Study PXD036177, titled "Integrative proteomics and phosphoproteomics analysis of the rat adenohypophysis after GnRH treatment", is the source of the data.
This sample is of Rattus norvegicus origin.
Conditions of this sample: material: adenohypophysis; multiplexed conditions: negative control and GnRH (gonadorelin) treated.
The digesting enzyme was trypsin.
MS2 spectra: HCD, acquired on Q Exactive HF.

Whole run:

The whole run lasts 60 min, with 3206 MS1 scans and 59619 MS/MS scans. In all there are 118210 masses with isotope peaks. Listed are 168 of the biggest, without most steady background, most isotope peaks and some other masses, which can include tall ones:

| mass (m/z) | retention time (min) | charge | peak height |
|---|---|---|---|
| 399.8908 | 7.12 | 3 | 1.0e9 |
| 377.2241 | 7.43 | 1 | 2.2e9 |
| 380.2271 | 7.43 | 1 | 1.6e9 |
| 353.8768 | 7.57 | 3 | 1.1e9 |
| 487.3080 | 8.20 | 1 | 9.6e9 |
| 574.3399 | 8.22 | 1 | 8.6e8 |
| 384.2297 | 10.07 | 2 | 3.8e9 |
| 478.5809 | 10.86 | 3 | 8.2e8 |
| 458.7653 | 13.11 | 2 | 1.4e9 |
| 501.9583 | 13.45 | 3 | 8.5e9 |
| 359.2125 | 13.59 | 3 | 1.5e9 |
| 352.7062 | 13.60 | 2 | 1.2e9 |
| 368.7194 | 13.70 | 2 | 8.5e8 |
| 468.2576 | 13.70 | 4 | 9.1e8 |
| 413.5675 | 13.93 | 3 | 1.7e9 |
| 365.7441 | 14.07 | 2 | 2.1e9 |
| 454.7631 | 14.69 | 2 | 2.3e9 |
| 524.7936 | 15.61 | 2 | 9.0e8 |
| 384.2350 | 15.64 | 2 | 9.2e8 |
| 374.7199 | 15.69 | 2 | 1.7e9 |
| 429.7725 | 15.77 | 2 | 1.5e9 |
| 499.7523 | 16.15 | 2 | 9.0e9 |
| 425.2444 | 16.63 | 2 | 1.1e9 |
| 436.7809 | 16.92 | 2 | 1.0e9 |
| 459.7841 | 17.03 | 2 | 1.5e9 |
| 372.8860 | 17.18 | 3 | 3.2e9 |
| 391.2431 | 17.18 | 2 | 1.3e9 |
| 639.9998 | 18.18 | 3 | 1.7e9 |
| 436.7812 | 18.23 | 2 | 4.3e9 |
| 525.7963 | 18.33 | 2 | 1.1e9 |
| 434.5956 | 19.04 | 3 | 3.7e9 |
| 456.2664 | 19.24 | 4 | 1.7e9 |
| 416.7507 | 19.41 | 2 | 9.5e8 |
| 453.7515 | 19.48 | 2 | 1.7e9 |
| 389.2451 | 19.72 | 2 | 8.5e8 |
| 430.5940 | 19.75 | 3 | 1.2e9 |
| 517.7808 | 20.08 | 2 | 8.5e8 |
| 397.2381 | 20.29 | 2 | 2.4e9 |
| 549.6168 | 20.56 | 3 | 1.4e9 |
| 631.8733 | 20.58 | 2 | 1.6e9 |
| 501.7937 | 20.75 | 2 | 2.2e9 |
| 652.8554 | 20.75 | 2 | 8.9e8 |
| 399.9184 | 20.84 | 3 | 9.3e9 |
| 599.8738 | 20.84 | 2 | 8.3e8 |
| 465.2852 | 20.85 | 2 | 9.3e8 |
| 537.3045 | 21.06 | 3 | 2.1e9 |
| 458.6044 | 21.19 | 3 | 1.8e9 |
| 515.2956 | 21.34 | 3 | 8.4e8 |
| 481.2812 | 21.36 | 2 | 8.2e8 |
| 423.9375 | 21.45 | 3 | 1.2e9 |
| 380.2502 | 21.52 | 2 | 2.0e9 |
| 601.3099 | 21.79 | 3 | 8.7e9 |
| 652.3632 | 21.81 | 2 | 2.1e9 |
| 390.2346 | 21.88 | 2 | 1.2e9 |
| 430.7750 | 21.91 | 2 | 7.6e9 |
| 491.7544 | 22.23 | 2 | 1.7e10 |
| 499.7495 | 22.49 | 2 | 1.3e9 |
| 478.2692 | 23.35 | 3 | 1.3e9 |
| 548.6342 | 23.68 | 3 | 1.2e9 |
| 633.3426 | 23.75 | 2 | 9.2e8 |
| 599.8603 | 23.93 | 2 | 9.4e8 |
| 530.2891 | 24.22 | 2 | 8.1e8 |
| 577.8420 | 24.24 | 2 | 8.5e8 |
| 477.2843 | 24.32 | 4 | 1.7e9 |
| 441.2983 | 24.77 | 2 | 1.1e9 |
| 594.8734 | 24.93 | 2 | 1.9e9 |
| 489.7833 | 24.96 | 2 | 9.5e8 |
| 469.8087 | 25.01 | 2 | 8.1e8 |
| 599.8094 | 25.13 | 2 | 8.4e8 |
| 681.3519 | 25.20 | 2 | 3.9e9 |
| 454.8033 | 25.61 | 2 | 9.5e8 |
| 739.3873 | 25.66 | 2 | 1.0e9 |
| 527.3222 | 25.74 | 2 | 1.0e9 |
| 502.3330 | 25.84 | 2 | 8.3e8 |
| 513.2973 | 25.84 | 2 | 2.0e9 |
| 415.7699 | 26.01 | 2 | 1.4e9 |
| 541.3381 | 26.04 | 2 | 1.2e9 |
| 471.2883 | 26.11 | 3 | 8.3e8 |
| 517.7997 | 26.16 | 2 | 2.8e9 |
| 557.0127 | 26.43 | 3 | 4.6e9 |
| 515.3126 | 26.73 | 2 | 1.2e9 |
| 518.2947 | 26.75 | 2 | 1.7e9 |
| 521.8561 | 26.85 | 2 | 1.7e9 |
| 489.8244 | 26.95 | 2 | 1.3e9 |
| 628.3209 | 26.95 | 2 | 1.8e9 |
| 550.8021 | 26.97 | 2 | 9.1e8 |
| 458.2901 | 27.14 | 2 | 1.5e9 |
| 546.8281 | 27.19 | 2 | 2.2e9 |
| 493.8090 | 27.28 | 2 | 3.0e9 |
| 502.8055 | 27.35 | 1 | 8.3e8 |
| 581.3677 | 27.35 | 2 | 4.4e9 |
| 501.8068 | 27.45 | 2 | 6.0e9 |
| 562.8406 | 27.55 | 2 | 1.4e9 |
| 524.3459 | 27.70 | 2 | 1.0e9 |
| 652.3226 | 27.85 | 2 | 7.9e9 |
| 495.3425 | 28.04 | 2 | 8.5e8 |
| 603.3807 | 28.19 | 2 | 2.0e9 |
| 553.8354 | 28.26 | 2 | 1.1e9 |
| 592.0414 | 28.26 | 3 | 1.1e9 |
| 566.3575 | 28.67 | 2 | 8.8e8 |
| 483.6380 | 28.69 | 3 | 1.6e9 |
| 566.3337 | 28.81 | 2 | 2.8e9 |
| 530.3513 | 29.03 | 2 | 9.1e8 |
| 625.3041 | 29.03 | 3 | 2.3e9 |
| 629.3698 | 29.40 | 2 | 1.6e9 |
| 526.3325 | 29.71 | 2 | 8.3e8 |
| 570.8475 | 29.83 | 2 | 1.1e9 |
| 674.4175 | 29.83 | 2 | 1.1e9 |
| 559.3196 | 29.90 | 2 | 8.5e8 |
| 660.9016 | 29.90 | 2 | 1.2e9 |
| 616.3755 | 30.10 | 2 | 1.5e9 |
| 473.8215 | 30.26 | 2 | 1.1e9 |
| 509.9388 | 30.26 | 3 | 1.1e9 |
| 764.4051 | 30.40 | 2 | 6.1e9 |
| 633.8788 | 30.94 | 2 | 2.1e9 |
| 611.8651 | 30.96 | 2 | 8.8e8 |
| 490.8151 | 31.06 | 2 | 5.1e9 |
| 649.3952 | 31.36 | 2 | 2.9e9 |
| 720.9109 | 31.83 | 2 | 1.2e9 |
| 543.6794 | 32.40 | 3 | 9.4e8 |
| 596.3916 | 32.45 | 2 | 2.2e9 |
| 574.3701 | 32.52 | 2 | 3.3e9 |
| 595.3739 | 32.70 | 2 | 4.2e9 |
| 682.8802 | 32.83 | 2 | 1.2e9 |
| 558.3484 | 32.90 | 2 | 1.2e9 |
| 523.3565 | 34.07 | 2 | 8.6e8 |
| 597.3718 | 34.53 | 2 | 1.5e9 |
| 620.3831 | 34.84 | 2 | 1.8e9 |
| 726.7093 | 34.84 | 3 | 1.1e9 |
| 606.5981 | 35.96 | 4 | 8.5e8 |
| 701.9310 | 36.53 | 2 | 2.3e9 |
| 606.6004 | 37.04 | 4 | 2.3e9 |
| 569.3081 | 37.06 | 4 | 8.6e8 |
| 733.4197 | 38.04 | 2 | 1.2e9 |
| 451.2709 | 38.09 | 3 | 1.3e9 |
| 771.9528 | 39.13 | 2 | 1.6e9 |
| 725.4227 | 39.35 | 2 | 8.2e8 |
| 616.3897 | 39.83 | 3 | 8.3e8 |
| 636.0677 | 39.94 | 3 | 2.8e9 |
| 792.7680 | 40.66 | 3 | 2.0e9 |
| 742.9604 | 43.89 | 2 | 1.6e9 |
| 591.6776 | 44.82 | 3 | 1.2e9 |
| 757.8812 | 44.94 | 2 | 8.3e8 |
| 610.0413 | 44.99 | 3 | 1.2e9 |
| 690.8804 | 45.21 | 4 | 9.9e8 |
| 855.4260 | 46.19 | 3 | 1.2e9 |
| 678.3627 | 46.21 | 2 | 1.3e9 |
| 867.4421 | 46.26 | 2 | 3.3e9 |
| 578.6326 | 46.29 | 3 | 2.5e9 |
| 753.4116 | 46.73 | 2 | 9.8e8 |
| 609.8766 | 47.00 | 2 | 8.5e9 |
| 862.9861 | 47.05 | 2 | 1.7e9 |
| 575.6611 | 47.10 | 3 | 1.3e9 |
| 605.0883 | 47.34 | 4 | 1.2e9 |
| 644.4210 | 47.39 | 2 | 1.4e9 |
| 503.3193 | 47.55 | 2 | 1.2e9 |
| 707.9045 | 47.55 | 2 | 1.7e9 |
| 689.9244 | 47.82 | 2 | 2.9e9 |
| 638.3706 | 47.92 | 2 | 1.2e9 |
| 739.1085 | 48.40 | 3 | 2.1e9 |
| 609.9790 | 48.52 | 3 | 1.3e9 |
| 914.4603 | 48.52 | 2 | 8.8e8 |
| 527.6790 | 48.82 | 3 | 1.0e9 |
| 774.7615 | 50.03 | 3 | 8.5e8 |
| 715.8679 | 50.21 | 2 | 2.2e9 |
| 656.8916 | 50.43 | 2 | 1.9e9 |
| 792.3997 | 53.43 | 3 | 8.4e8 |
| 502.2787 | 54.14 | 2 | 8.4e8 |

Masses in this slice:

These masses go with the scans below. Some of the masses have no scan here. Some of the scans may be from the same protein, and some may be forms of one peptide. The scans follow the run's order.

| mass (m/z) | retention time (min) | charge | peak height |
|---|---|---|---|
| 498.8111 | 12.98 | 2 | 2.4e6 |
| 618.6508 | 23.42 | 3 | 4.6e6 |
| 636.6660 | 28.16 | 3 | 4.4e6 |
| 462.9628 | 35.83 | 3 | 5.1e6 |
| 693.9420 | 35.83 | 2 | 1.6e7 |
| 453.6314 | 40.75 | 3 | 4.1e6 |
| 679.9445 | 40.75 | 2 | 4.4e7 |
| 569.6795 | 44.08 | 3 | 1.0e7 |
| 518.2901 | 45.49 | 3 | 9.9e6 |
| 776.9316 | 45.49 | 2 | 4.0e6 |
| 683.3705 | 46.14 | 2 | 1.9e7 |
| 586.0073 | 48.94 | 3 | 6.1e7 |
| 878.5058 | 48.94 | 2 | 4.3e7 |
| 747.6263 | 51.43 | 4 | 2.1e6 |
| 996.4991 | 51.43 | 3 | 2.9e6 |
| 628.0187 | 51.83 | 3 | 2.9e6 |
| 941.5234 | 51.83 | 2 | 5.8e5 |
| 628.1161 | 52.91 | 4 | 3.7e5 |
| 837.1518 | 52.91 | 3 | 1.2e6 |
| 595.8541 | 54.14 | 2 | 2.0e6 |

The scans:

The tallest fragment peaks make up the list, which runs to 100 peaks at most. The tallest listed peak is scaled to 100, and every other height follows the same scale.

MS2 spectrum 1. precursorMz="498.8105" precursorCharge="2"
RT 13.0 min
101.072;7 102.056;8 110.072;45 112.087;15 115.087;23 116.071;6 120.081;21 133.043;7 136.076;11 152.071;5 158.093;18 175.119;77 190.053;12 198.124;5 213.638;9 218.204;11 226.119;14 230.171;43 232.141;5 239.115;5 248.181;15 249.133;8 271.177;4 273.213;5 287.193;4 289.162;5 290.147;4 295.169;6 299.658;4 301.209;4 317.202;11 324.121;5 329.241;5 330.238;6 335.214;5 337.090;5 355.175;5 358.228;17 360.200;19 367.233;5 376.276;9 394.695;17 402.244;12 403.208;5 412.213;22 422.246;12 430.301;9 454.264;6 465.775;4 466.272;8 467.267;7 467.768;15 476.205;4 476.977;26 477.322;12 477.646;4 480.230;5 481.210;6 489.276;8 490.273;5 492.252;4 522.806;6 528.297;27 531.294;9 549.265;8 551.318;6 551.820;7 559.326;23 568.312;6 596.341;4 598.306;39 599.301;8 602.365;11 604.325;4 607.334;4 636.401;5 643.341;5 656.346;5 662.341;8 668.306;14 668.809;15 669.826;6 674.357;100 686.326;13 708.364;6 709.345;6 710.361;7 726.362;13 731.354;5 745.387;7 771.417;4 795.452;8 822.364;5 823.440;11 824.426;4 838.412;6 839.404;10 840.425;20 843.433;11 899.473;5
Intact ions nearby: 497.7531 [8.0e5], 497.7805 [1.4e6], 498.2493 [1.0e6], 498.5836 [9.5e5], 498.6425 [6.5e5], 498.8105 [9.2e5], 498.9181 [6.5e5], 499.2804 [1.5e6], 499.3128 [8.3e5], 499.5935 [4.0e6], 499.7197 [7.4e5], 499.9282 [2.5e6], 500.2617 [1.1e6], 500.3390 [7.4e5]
What it could be: no reliable match

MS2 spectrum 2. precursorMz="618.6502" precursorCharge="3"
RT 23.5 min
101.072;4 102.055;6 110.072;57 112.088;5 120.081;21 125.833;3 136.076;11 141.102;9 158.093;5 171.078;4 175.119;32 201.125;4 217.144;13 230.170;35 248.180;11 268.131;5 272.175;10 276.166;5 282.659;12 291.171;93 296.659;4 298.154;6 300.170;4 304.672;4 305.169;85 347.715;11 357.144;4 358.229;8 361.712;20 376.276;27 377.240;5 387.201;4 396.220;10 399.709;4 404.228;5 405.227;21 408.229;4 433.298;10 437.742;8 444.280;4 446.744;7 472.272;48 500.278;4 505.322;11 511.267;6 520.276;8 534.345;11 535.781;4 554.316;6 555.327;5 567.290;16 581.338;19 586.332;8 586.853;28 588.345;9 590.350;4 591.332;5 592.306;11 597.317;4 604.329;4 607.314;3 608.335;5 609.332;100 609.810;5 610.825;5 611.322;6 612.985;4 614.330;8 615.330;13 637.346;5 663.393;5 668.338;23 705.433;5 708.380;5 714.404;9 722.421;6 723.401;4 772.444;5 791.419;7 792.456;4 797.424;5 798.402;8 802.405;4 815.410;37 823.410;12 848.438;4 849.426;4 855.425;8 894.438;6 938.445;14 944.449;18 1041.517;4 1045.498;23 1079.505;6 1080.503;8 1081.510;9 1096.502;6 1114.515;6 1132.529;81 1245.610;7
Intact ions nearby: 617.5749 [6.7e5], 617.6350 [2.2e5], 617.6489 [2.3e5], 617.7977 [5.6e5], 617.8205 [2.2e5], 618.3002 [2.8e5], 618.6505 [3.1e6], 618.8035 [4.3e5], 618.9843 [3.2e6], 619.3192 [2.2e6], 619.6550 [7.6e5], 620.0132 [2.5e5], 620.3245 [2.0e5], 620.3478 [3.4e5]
What it could be:
* [+229.1629]-QNHISTEFTYQTR, 0.99
Identified fragments:
m/z 101.072: imm(Q)
m/z 102.055: imm(E)
m/z 110.072: imm(H)
m/z 112.088: imm(R-NH3)
m/z 120.081: imm(F)
m/z 136.076: imm(Y)
m/z 158.093: y1-NH3
m/z 175.119: y1
m/z 201.125: int. IS
m/z 230.170: tag ion
m/z 276.166: y2
m/z 296.659: b3-NH3++
m/z 305.169: b3++
m/z 358.229: b1
m/z 361.712: b4++
m/z 387.201: y3-NH3
m/z 396.220: b5-H2O++
m/z 404.228: y3
m/z 405.227: b5++
m/z 444.280: a2
m/z 446.744: b6-H2O++
m/z 472.272: b2
m/z 511.267: b7-H2O++
m/z 520.276: b7++
m/z 567.290: y4
m/z 581.338: a3
m/z 592.306: b3-NH3
m/z 609.332: b3
m/z 668.338: y5
m/z 722.421: b4
m/z 815.410: y6
m/z 944.449: y7
m/z 1045.498: y8
m/z 1114.515: y9-H2O
m/z 1132.529: y9
m/z 1245.610: y10

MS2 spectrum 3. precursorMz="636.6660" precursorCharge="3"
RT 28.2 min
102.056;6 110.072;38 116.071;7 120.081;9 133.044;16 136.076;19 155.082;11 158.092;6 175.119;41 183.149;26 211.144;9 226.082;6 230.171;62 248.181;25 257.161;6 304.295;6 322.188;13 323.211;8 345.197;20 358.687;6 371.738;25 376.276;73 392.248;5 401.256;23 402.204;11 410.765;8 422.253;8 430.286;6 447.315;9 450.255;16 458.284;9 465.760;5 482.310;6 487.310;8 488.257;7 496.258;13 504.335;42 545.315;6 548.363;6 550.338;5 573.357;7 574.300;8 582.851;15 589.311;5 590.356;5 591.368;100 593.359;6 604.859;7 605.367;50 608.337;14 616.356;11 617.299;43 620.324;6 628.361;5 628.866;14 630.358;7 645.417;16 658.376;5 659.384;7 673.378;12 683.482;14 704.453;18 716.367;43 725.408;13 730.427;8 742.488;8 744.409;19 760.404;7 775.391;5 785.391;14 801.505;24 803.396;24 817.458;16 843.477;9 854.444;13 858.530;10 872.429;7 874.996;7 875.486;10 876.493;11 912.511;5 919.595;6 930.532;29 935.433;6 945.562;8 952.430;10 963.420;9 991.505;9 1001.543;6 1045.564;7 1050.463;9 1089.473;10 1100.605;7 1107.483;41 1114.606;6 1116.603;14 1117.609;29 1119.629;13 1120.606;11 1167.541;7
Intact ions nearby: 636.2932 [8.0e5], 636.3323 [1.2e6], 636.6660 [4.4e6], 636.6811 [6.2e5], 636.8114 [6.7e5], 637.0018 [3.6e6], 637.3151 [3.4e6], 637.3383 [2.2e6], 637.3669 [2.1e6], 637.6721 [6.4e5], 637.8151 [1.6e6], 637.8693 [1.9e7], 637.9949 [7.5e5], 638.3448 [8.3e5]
What it could be:
* [+229.1629]-EEEVSC[+57.0215]SGPLSQK[+229.1629], 0.99
Identified fragments:
m/z 102.056: imm(E)
m/z 133.044: imm(C(cam))
m/z 230.171: tag ion
m/z 376.276: y1
m/z 392.248: y5-H2O++
m/z 401.256: y5++
m/z 487.310: y2-NH3
m/z 488.257: b2
m/z 504.335: y2
m/z 573.357: y3-H2O
m/z 591.368: y3
m/z 617.299: b3
m/z 704.453: y4
m/z 716.367: b4
m/z 775.391: y12++
m/z 785.391: b5-H2O
m/z 801.505: y5
m/z 803.396: b5
m/z 858.530: y6
m/z 945.562: y7
m/z 1050.463: b7
m/z 1089.473: b8-H2O
m/z 1107.483: b8
Likely co-fragmented peptide: [+229.1629]-GDATVSYEDPPTAK[+229.1629]/3 at m/z 637.00, with y2 447.315, y3 548.363, b4 574.300, y4 645.417, b5 673.378, b6 760.404, b9 1167.541

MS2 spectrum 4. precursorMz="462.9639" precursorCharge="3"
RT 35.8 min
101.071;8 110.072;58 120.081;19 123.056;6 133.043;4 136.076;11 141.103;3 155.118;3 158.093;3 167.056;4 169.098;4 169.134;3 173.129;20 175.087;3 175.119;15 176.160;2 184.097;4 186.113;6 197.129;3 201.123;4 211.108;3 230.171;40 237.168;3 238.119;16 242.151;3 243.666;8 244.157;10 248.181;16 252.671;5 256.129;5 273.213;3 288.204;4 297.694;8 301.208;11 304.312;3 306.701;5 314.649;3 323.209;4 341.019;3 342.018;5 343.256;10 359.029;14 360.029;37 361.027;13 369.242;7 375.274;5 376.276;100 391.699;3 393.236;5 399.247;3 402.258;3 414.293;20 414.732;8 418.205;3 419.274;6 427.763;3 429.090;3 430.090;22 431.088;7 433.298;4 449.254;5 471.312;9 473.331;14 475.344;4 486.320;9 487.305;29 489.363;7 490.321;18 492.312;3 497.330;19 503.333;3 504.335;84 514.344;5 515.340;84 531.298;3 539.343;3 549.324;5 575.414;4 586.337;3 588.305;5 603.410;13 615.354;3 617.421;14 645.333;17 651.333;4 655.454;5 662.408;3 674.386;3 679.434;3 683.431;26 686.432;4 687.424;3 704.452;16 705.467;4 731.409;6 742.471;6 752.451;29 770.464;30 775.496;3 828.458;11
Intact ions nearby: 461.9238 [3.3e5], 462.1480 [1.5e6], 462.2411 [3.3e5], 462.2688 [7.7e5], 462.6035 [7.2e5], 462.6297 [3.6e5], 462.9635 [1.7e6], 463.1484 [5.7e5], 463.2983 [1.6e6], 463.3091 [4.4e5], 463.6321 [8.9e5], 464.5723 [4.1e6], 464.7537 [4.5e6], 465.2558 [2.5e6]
What it could be:
* [+229.1629]-ALTPASLQK[+229.1629], 0.99
Identified fragments:
m/z 101.071: imm(Q)
m/z 141.103: int. PA-CO
m/z 169.098: int. PA
m/z 173.129: int. SL-CO
m/z 201.123: int. SL
m/z 230.171: tag ion
m/z 238.119: int. PAS-H2O
m/z 242.151: int. LQ
m/z 244.157: y2-NH3++
m/z 252.671: y2++
m/z 256.129: int. PAS
m/z 273.213: a1
m/z 301.208: b1
m/z 376.276: y1
m/z 414.293: b2
m/z 497.330: b3-H2O
m/z 504.335: y2
m/z 515.340: b3
m/z 617.421: y3
m/z 683.431: b5
m/z 687.424: y4-NH3
m/z 704.452: y4
m/z 742.471: a6
m/z 752.451: b6-H2O
m/z 770.464: b6
m/z 775.496: y5

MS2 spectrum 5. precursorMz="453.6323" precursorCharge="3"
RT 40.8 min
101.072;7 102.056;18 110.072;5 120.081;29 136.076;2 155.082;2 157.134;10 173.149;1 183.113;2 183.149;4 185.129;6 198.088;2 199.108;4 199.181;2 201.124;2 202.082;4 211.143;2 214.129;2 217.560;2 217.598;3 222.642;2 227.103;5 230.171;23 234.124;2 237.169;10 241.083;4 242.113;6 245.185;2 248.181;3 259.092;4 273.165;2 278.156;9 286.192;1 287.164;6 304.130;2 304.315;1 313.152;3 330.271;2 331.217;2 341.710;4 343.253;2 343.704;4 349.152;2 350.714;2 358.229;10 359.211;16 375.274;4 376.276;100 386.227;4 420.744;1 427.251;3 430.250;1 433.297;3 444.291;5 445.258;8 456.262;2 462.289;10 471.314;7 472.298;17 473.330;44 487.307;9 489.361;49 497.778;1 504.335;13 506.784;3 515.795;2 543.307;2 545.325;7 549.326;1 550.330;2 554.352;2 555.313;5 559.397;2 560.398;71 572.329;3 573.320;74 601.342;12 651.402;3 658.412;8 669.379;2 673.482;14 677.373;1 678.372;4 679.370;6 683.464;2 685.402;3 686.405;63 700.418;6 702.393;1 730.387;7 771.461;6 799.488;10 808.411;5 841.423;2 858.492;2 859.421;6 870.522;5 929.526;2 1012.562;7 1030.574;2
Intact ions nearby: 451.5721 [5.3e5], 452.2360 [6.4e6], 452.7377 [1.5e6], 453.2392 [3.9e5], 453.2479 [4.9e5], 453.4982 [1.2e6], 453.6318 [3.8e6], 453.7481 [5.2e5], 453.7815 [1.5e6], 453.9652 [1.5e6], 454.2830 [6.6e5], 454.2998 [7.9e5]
What it could be:
* [+229.1629]-QSQLLALK[+229.1629], 0.99
Identified fragments:
m/z 101.072: imm(Q)
m/z 157.134: int. LA-CO
m/z 185.129: int. LA
m/z 230.171: tag ion
m/z 245.185: y2++
m/z 358.229: b1
m/z 376.276: y1
m/z 427.251: b2-H2O
m/z 445.258: b2
m/z 489.361: y2
m/z 545.325: a3
m/z 555.313: b3-H2O
m/z 560.398: y3
m/z 573.320: b3
m/z 658.412: a4
m/z 669.379: b4-NH3
m/z 673.482: y4
m/z 686.405: b4
m/z 799.488: b5
m/z 870.522: b6

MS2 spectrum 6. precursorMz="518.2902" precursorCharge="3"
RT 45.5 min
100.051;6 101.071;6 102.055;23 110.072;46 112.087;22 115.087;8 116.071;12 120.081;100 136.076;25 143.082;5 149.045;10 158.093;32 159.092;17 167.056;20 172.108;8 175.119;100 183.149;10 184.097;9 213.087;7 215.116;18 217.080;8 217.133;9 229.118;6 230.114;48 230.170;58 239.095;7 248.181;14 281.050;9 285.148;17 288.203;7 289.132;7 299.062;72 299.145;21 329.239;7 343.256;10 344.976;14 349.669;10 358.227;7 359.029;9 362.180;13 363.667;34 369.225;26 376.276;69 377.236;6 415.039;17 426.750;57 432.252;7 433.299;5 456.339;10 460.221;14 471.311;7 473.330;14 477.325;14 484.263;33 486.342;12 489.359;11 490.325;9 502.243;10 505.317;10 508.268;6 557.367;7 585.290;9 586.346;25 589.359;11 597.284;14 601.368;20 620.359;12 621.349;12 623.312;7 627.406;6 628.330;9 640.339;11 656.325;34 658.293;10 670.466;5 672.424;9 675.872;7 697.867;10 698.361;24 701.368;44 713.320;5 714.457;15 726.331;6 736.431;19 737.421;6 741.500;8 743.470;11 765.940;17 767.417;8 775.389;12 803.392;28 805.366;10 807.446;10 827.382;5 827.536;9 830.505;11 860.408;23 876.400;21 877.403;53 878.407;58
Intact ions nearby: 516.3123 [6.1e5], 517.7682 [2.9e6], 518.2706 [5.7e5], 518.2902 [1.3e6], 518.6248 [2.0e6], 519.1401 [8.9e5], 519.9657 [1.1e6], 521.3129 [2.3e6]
What it could be:
* [+229.1629]-DDHELIDVLVR, 0.99
Identified fragments:
m/z 102.055: imm(E)
m/z 110.072: imm(H)
m/z 112.087: imm(R-NH3)
m/z 158.093: y1-NH3
m/z 175.119: y1
m/z 230.170: tag ion
m/z 299.145: b3++
m/z 363.667: b4++
m/z 460.221: b2
m/z 486.342: y4
m/z 597.284: b3
m/z 601.368: y5
m/z 640.339: b9++
m/z 714.457: y6
m/z 726.331: b4
m/z 827.536: y7

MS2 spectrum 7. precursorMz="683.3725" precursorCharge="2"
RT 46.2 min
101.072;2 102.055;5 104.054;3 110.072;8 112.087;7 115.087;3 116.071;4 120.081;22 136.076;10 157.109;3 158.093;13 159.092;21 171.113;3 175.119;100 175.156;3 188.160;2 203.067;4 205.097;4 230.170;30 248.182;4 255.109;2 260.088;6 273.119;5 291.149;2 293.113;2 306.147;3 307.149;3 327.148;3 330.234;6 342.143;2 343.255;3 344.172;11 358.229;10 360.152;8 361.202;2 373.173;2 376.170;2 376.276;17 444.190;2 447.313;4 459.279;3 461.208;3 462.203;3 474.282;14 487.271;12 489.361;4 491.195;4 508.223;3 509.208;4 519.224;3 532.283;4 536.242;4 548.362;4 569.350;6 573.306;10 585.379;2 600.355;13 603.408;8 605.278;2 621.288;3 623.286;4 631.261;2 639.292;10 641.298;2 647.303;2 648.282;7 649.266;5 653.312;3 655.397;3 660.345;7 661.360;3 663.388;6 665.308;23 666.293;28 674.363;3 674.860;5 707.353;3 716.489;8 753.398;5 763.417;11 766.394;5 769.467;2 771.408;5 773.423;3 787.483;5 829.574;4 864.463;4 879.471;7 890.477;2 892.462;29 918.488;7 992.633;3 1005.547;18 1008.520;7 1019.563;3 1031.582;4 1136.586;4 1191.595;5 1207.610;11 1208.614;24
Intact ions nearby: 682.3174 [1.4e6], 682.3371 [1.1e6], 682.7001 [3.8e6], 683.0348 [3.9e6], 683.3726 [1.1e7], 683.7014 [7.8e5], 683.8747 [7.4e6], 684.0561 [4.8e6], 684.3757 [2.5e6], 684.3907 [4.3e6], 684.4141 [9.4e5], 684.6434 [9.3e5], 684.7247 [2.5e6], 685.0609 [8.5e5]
What it could be:
* [+229.1629]-QELYELWR, 0.99
Identified fragments:
m/z 101.072: imm(Q)
m/z 102.055: imm(E)
m/z 112.087: imm(R-NH3)
m/z 136.076: imm(Y)
m/z 157.109: y1-H2O
m/z 158.093: y1-NH3
m/z 159.092: imm(W)
m/z 175.119: y1
m/z 230.170: tag ion
m/z 293.113: int. YE
m/z 330.234: a1
m/z 344.172: y2-NH3
m/z 358.229: b1
m/z 361.202: y2
m/z 459.279: a2
m/z 474.282: y3
m/z 487.271: b2
m/z 600.355: b3
m/z 674.363: precursor-H2O++
m/z 674.860: precursor-NH3++
m/z 763.417: b4
m/z 766.394: y5
m/z 864.463: a5
m/z 879.471: y6
m/z 892.462: b5
m/z 1005.547: b6
m/z 1008.520: y7
Likely co-fragmented peptide: [+229.1629]-ILETTMTPTGIDTAK[+229.1629]/3 at m/z 684.06, with y1 376.276, y2 447.313, y3 548.362, b3 585.379, y4 663.388, b7 1019.563

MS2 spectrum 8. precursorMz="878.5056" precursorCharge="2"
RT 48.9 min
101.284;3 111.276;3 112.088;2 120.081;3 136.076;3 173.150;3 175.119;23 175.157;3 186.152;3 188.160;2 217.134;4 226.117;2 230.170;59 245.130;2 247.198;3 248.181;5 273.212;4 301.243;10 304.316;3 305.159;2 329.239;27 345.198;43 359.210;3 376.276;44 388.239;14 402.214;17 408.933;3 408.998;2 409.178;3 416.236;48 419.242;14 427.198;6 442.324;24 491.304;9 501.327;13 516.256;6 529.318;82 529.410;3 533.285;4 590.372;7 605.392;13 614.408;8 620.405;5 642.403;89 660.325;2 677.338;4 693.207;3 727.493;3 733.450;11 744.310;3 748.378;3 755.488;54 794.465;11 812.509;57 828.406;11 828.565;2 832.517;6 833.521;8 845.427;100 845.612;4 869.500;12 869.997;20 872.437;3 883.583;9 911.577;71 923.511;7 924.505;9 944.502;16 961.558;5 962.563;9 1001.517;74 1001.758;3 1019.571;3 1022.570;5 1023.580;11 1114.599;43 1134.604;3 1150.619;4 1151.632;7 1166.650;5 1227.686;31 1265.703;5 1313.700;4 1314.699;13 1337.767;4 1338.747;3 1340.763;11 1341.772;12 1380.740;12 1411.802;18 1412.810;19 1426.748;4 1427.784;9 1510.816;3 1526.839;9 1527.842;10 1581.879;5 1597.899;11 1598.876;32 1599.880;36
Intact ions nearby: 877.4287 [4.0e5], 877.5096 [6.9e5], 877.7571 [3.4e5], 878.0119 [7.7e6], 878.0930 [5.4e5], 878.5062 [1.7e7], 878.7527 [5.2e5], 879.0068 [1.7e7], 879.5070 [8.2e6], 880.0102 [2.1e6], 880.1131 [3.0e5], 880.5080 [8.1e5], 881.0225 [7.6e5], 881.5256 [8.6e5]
What it could be:
* [+229.1629]-DALLLGVPAGSNPFR, 0.99
Identified fragments:
m/z 112.088: imm(R-NH3)
m/z 120.081: imm(F)
m/z 175.119: y1
m/z 217.134: int. PF-CO
m/z 226.117: int. PAG
m/z 230.170: tag ion
m/z 245.130: int. PF
m/z 305.159: y2-NH3
m/z 345.198: b1
m/z 388.239: a2
m/z 402.214: y3-NH3
m/z 416.236: b2
m/z 419.242: y3
m/z 501.327: a3
m/z 516.256: y4-NH3
m/z 529.318: b3
m/z 533.285: y4
m/z 614.408: a4
m/z 642.403: b4
m/z 677.338: y6
m/z 727.493: a5
m/z 748.378: y7
m/z 755.488: b5
m/z 812.509: b6
m/z 828.406: y8-NH3
m/z 845.427: y8
m/z 869.500: precursor-H2O++
m/z 869.997: precursor-NH3++
m/z 883.583: a7
m/z 911.577: b7
m/z 944.502: y9
m/z 1001.517: y10
m/z 1114.599: y11
m/z 1227.686: y12
m/z 1337.767: b12
m/z 1340.763: y13
m/z 1341.772: y13 isotope
m/z 1411.802: y14
m/z 1412.810: y14 isotope
m/z 1581.879: b14

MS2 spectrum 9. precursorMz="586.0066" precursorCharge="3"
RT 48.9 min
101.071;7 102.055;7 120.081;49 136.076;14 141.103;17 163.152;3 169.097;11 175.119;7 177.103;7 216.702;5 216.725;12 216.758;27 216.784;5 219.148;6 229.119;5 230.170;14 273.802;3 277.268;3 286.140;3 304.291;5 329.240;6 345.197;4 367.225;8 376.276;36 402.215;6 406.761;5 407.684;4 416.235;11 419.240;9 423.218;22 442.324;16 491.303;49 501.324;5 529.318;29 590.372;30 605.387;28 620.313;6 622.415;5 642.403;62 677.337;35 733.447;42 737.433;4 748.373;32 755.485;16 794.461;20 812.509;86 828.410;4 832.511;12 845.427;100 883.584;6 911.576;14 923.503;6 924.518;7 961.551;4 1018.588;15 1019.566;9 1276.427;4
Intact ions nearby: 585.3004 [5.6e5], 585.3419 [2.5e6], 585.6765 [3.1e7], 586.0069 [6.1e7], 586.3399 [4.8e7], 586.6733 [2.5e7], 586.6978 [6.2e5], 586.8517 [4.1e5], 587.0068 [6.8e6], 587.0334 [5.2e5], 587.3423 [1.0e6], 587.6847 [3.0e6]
Same neutral mass as scan 8, at another charge and at about the same time. Shared peaks include scan 8's b5, b6, b7, y1, y3, y6, y7 and y8.
What it could be:
* [+229.1629]-DALLLGVPAGSNPFR, 0.99
Identified fragments:
m/z 120.081: imm(F)
m/z 141.103: int. PA-CO
m/z 169.097: int. PA
m/z 175.119: y1
m/z 230.170: tag ion
m/z 345.197: b1
m/z 402.215: y3-NH3
m/z 416.235: b2
m/z 419.240: y3
m/z 423.218: y8++
m/z 501.324: a3
m/z 529.318: b3
m/z 620.313: y5
m/z 642.403: b4
m/z 677.337: y6
m/z 748.373: y7
m/z 755.485: b5
m/z 812.509: b6
m/z 845.427: y8
m/z 883.584: a7
m/z 911.576: b7

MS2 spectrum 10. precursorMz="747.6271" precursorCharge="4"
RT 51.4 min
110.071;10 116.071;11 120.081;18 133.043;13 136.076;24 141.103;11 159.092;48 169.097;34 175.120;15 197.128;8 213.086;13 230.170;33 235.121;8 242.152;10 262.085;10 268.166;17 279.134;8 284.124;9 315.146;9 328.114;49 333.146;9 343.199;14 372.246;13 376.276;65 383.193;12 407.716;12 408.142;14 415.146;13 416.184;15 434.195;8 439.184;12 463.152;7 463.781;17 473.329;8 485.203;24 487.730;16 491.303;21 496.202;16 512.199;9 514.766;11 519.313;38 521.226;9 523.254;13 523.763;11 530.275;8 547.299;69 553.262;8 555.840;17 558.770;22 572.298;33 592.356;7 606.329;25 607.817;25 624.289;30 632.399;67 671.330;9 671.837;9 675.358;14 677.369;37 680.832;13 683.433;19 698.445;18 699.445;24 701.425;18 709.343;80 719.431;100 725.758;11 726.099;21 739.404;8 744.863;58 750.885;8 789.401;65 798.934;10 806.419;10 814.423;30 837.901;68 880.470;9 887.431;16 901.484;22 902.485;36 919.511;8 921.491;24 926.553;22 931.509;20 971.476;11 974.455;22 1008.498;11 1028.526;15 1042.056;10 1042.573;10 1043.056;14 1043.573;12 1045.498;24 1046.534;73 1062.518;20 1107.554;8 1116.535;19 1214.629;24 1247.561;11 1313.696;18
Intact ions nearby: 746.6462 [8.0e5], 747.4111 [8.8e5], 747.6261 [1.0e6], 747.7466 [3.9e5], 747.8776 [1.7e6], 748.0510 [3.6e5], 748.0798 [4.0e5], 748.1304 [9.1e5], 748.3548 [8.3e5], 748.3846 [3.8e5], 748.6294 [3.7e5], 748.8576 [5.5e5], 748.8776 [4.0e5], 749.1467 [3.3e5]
What it could be:
* [+229.1629]-AAFLSPDDPAVWAGLMAAC[+57.0215]HADDK[+229.1629], 0.99
Identified fragments:
m/z 110.071: imm(H)
m/z 120.081: imm(F)
m/z 133.043: imm(C(cam))
m/z 141.103: int. PA-CO
m/z 159.092: imm(W)
m/z 169.097: int. PA
m/z 213.086: int. PD
m/z 230.170: tag ion
m/z 242.152: int. AGL
m/z 268.166: int. PAV
m/z 284.124: int. DPA
m/z 315.146: int. WAG
m/z 328.114: int. PDD
m/z 372.246: b2
m/z 376.276: y1
m/z 383.193: int. DPAV
m/z 407.716: y5++
m/z 415.146: int. SPDD
m/z 487.730: y6++
m/z 491.303: y2
m/z 496.202: int. PDDPA
m/z 519.313: b3
m/z 523.254: y7++
m/z 558.770: y8++
m/z 606.329: y3
m/z 624.289: y9++
m/z 632.399: b4
m/z 677.369: y4
m/z 680.832: y10++
m/z 701.425: b5-H2O
m/z 709.343: y11++
m/z 719.431: b5
m/z 744.863: y12++
m/z 814.423: y5
m/z 837.901: y13++
m/z 887.431: y14++
m/z 931.509: b7
m/z 971.476: y16++
m/z 974.455: y6
m/z 1028.526: b8-H2O
m/z 1045.498: y7
m/z 1046.534: b8
m/z 1116.535: y8
m/z 1214.629: b10
m/z 1247.561: y9
m/z 1313.696: b11

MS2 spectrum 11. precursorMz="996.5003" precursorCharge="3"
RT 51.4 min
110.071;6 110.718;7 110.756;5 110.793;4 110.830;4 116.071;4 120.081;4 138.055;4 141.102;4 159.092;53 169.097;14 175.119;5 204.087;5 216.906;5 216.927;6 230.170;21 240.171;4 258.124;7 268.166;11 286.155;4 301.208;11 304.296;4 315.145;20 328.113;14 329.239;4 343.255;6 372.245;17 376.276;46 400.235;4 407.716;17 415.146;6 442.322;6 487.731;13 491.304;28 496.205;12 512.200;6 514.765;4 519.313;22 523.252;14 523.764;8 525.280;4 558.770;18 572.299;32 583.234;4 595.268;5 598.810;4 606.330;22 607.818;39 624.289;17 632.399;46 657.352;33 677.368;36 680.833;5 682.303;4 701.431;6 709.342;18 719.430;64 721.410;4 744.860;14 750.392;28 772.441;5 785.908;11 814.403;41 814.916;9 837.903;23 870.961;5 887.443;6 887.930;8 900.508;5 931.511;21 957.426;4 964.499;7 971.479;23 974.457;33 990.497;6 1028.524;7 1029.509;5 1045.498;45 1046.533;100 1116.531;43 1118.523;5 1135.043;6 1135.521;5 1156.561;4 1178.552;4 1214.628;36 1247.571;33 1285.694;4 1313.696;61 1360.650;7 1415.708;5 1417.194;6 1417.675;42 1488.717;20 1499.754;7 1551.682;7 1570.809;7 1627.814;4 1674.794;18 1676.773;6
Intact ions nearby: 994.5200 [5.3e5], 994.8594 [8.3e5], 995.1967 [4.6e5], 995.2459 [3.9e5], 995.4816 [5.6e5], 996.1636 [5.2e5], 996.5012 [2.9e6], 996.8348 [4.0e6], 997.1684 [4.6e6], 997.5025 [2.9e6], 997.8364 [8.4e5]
The same neutral mass as scan 10, in a different charge state and at about the same time. Shared peaks include that scan's y9, y9++, y10++, y11++, y12++, y13++, y14++ and y16++.
What it could be:
* [+229.1629]-AAFLSPDDPAVWAGLMAAC[+57.0215]HADDK[+229.1629], 0.99
Identified fragments:
m/z 110.071: imm(H)
m/z 120.081: imm(F)
m/z 141.102: int. PA-CO
m/z 159.092: imm(W)
m/z 169.097: int. PA
m/z 230.170: tag ion
m/z 258.124: int. WA
m/z 268.166: int. PAV
m/z 286.155: int. VW
m/z 301.208: b1
m/z 315.145: int. WAG
m/z 328.113: int. PDD
m/z 372.245: b2
m/z 376.276: y1
m/z 407.716: y5++
m/z 415.146: int. SPDD
m/z 487.731: y6++
m/z 491.304: y2
m/z 496.205: int. PDDPA
m/z 519.313: b3
m/z 523.252: y7++
m/z 525.280: int. PAVWA
m/z 558.770: y8++
m/z 595.268: int. PDDPAV
m/z 606.330: y3
m/z 624.289: y9++
m/z 632.399: b4
m/z 677.368: y4
m/z 680.833: y10++
m/z 709.342: y11++
m/z 719.430: b5
m/z 744.860: y12++
m/z 837.903: y13++
m/z 887.443: y14++
m/z 931.511: b7
m/z 957.426: y6-NH3
m/z 971.479: y16++
m/z 974.457: y6
m/z 990.497: precursor-H2O+++
m/z 1028.524: b8-H2O
m/z 1045.498: y7
m/z 1046.533: b8
m/z 1116.531: y8
m/z 1135.043: y19++
m/z 1178.552: y20++
m/z 1214.628: b10
m/z 1247.571: y9
m/z 1285.694: a11
m/z 1313.696: b11
m/z 1360.650: y10
m/z 1417.675: y11
m/z 1488.717: y12
m/z 1570.809: b13
m/z 1674.794: y13

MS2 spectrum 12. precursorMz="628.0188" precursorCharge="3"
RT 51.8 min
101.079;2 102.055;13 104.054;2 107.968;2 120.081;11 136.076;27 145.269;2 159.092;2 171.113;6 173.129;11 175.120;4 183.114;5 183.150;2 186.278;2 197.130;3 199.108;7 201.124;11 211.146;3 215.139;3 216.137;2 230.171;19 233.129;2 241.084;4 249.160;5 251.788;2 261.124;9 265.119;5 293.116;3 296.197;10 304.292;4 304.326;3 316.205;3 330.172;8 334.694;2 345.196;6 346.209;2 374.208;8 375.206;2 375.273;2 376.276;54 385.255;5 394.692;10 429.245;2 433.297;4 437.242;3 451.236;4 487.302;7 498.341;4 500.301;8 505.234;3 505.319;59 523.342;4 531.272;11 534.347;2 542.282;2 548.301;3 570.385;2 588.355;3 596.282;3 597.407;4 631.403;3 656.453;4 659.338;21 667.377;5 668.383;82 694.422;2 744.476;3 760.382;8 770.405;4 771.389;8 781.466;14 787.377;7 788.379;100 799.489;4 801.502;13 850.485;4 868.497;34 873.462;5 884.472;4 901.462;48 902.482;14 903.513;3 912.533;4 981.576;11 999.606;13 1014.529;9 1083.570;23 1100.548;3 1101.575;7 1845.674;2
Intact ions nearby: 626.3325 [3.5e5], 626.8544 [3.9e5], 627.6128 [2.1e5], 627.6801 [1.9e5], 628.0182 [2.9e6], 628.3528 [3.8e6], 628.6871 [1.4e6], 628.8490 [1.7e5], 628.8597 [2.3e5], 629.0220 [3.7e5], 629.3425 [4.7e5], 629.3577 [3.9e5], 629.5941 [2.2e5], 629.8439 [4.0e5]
What it could be:
* [+229.1629]-DWQEIISLYEK[+229.1629], 0.99
Identified fragments:
m/z 102.055: imm(E)
m/z 136.076: imm(Y)
m/z 159.092: imm(W)
m/z 173.129: int. IS-CO
m/z 183.114: int. IS-H2O
m/z 201.124: int. IS
m/z 230.171: tag ion
m/z 265.119: int. YE-CO
m/z 293.116: int. YE
m/z 334.694: y3++
m/z 345.196: b1
m/z 376.276: y1
m/z 487.302: y2-H2O
m/z 505.319: y2
m/z 531.272: b2
m/z 659.338: b3
m/z 667.377: y9-H2O++
m/z 668.383: y3
m/z 760.382: a4
m/z 781.466: y4
m/z 788.379: b4
m/z 850.485: y5-H2O
m/z 868.497: y5
m/z 873.462: a5
m/z 901.462: b5
m/z 981.576: y6
m/z 1083.570: b7-H2O
m/z 1101.575: b7

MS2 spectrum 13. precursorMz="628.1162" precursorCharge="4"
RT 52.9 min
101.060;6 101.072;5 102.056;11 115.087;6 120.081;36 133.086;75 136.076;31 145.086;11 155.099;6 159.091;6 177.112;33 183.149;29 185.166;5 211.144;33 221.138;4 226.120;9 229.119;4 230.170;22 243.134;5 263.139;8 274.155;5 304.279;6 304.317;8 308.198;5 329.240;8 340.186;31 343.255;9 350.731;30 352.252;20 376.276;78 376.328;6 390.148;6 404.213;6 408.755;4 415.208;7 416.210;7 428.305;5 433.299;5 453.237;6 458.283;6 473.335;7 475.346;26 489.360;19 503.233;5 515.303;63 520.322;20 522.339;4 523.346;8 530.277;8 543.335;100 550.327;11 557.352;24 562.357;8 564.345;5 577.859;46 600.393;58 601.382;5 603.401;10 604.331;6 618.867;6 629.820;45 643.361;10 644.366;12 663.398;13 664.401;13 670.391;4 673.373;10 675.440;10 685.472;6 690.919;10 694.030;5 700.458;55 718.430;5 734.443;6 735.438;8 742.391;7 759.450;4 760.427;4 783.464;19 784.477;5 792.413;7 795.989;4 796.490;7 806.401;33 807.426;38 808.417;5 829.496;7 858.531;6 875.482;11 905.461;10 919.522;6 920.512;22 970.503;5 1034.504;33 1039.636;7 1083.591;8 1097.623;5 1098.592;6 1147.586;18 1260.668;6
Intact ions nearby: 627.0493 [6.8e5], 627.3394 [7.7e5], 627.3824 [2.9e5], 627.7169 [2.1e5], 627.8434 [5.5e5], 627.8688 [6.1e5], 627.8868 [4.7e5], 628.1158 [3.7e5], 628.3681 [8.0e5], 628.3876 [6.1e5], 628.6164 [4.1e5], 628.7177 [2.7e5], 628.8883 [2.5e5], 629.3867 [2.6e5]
What it could be:
* [+229.1629]-M[+15.9949]NLSDVELIPLPLEPQVK[+229.1629], 0.99
Identified fragments:
m/z 101.072: imm(Q)
m/z 102.056: imm(E)
m/z 230.170: tag ion
m/z 308.198: int. PLP
m/z 340.186: int. PLE
m/z 350.731: y4++
m/z 376.276: y1
m/z 475.346: y2
m/z 520.322: y7++
m/z 550.327: int. PLPLE
m/z 603.401: y3
m/z 604.331: b3
m/z 700.458: y4
m/z 742.391: b5-CH4SO
m/z 806.401: b5
m/z 829.496: y5
m/z 905.461: b6
m/z 970.503: b7-CH4SO
m/z 1034.504: b7
m/z 1039.636: y7
m/z 1083.591: b8-CH4SO
m/z 1147.586: b8
m/z 1260.668: b9

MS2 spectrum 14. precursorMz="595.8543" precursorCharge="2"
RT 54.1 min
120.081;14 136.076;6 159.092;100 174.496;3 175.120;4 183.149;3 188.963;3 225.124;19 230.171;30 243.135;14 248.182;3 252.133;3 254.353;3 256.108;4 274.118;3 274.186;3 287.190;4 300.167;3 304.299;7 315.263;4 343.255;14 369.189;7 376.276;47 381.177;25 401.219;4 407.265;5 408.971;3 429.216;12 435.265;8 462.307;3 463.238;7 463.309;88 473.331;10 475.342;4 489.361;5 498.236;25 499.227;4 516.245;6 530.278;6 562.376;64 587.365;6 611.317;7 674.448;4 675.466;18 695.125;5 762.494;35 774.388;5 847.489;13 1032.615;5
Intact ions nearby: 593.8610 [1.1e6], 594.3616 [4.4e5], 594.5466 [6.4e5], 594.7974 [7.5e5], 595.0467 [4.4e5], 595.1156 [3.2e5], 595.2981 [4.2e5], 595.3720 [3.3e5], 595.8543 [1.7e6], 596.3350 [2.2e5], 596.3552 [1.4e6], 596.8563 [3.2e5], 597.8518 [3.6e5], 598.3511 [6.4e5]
What it could be:
* [+42.0106]-SLWSLVSK[+229.1629], 0.99
Identified fragments:
m/z 159.092: imm(W)
m/z 225.124: b2-H2O
m/z 230.171: tag ion
m/z 243.135: b2
m/z 256.108: int. WS-H2O
m/z 274.118: int. WS
m/z 376.276: y1
m/z 401.219: a3
m/z 429.216: b3
m/z 463.309: y2
m/z 498.236: b4-H2O
m/z 516.245: b4
m/z 562.376: y3
m/z 611.317: b5-H2O
m/z 675.466: y4
m/z 762.494: y5

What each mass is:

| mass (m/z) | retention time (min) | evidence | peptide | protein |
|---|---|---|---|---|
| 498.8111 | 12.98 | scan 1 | unlabelled | - |
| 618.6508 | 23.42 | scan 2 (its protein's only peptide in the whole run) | [+229.1629]-QNHISTEFTYQTR | Rbks (rests on one peptide) |
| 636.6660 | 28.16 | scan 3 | [+229.1629]-EEEVSC[+57.0215]SGPLSQK[+229.1629] | Anapc5 |
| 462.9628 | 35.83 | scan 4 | [+229.1629]-ALTPASLQK[+229.1629] | Anapc5 |
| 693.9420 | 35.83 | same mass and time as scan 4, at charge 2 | [+229.1629]-ALTPASLQK[+229.1629] | Anapc5 |
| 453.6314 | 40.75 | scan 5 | [+229.1629]-QSQLLALK[+229.1629] | Cdk5rap3 |
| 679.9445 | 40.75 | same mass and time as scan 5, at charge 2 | [+229.1629]-QSQLLALK[+229.1629] | Cdk5rap3 |
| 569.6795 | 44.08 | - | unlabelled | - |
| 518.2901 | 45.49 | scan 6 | [+229.1629]-DDHELIDVLVR | Skic3 |
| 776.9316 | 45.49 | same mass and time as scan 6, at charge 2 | [+229.1629]-DDHELIDVLVR | Skic3 |
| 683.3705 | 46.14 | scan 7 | [+229.1629]-QELYELWR | Skic3 |
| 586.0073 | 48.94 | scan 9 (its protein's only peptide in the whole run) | [+229.1629]-DALLLGVPAGSNPFR | Gng10 (rests on one peptide) |
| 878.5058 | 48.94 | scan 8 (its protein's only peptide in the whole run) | [+229.1629]-DALLLGVPAGSNPFR | Gng10 (rests on one peptide) |
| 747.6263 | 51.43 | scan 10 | [+229.1629]-AAFLSPDDPAVWAGLMAAC[+57.0215]HADDK[+229.1629] | Skic3 |
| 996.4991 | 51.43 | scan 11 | [+229.1629]-AAFLSPDDPAVWAGLMAAC[+57.0215]HADDK[+229.1629] | Skic3 |
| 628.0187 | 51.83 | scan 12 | [+229.1629]-DWQEIISLYEK[+229.1629] | Cdk5rap3 |
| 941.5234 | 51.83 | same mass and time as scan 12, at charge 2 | [+229.1629]-DWQEIISLYEK[+229.1629] | Cdk5rap3 |
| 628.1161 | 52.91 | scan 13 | [+229.1629]-M[+15.9949]NLSDVELIPLPLEPQVK[+229.1629] | Pik3c3 |
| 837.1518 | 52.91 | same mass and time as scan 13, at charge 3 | [+229.1629]-M[+15.9949]NLSDVELIPLPLEPQVK[+229.1629] | Pik3c3 |
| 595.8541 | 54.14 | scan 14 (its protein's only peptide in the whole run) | [+42.0106]-SLWSLVSK[+229.1629] | Stat6 (rests on one peptide) |

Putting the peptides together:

- Scans 3 and 4: 2 peptides of Anaphase-promoting complex subunit 5 (Anapc5, A1L1K3). These scans cover residues 183-195 and 215-223 of its 727 residues.
- Scans 5 and 12: 2 peptides of CDK5 regulatory subunit-associated protein 3 (Cdk5rap3, Q9JLH7). These scans cover residues 96-106 and 441-448 of its 504 residues.
- Scans 6, 7, 10 and 11: 3 peptides of SKI3 subunit of superkiller complex (Skic3, D3ZL50). These scans cover residues 154-161, 1261-1284 and 1533-1543 of its 1563 residues.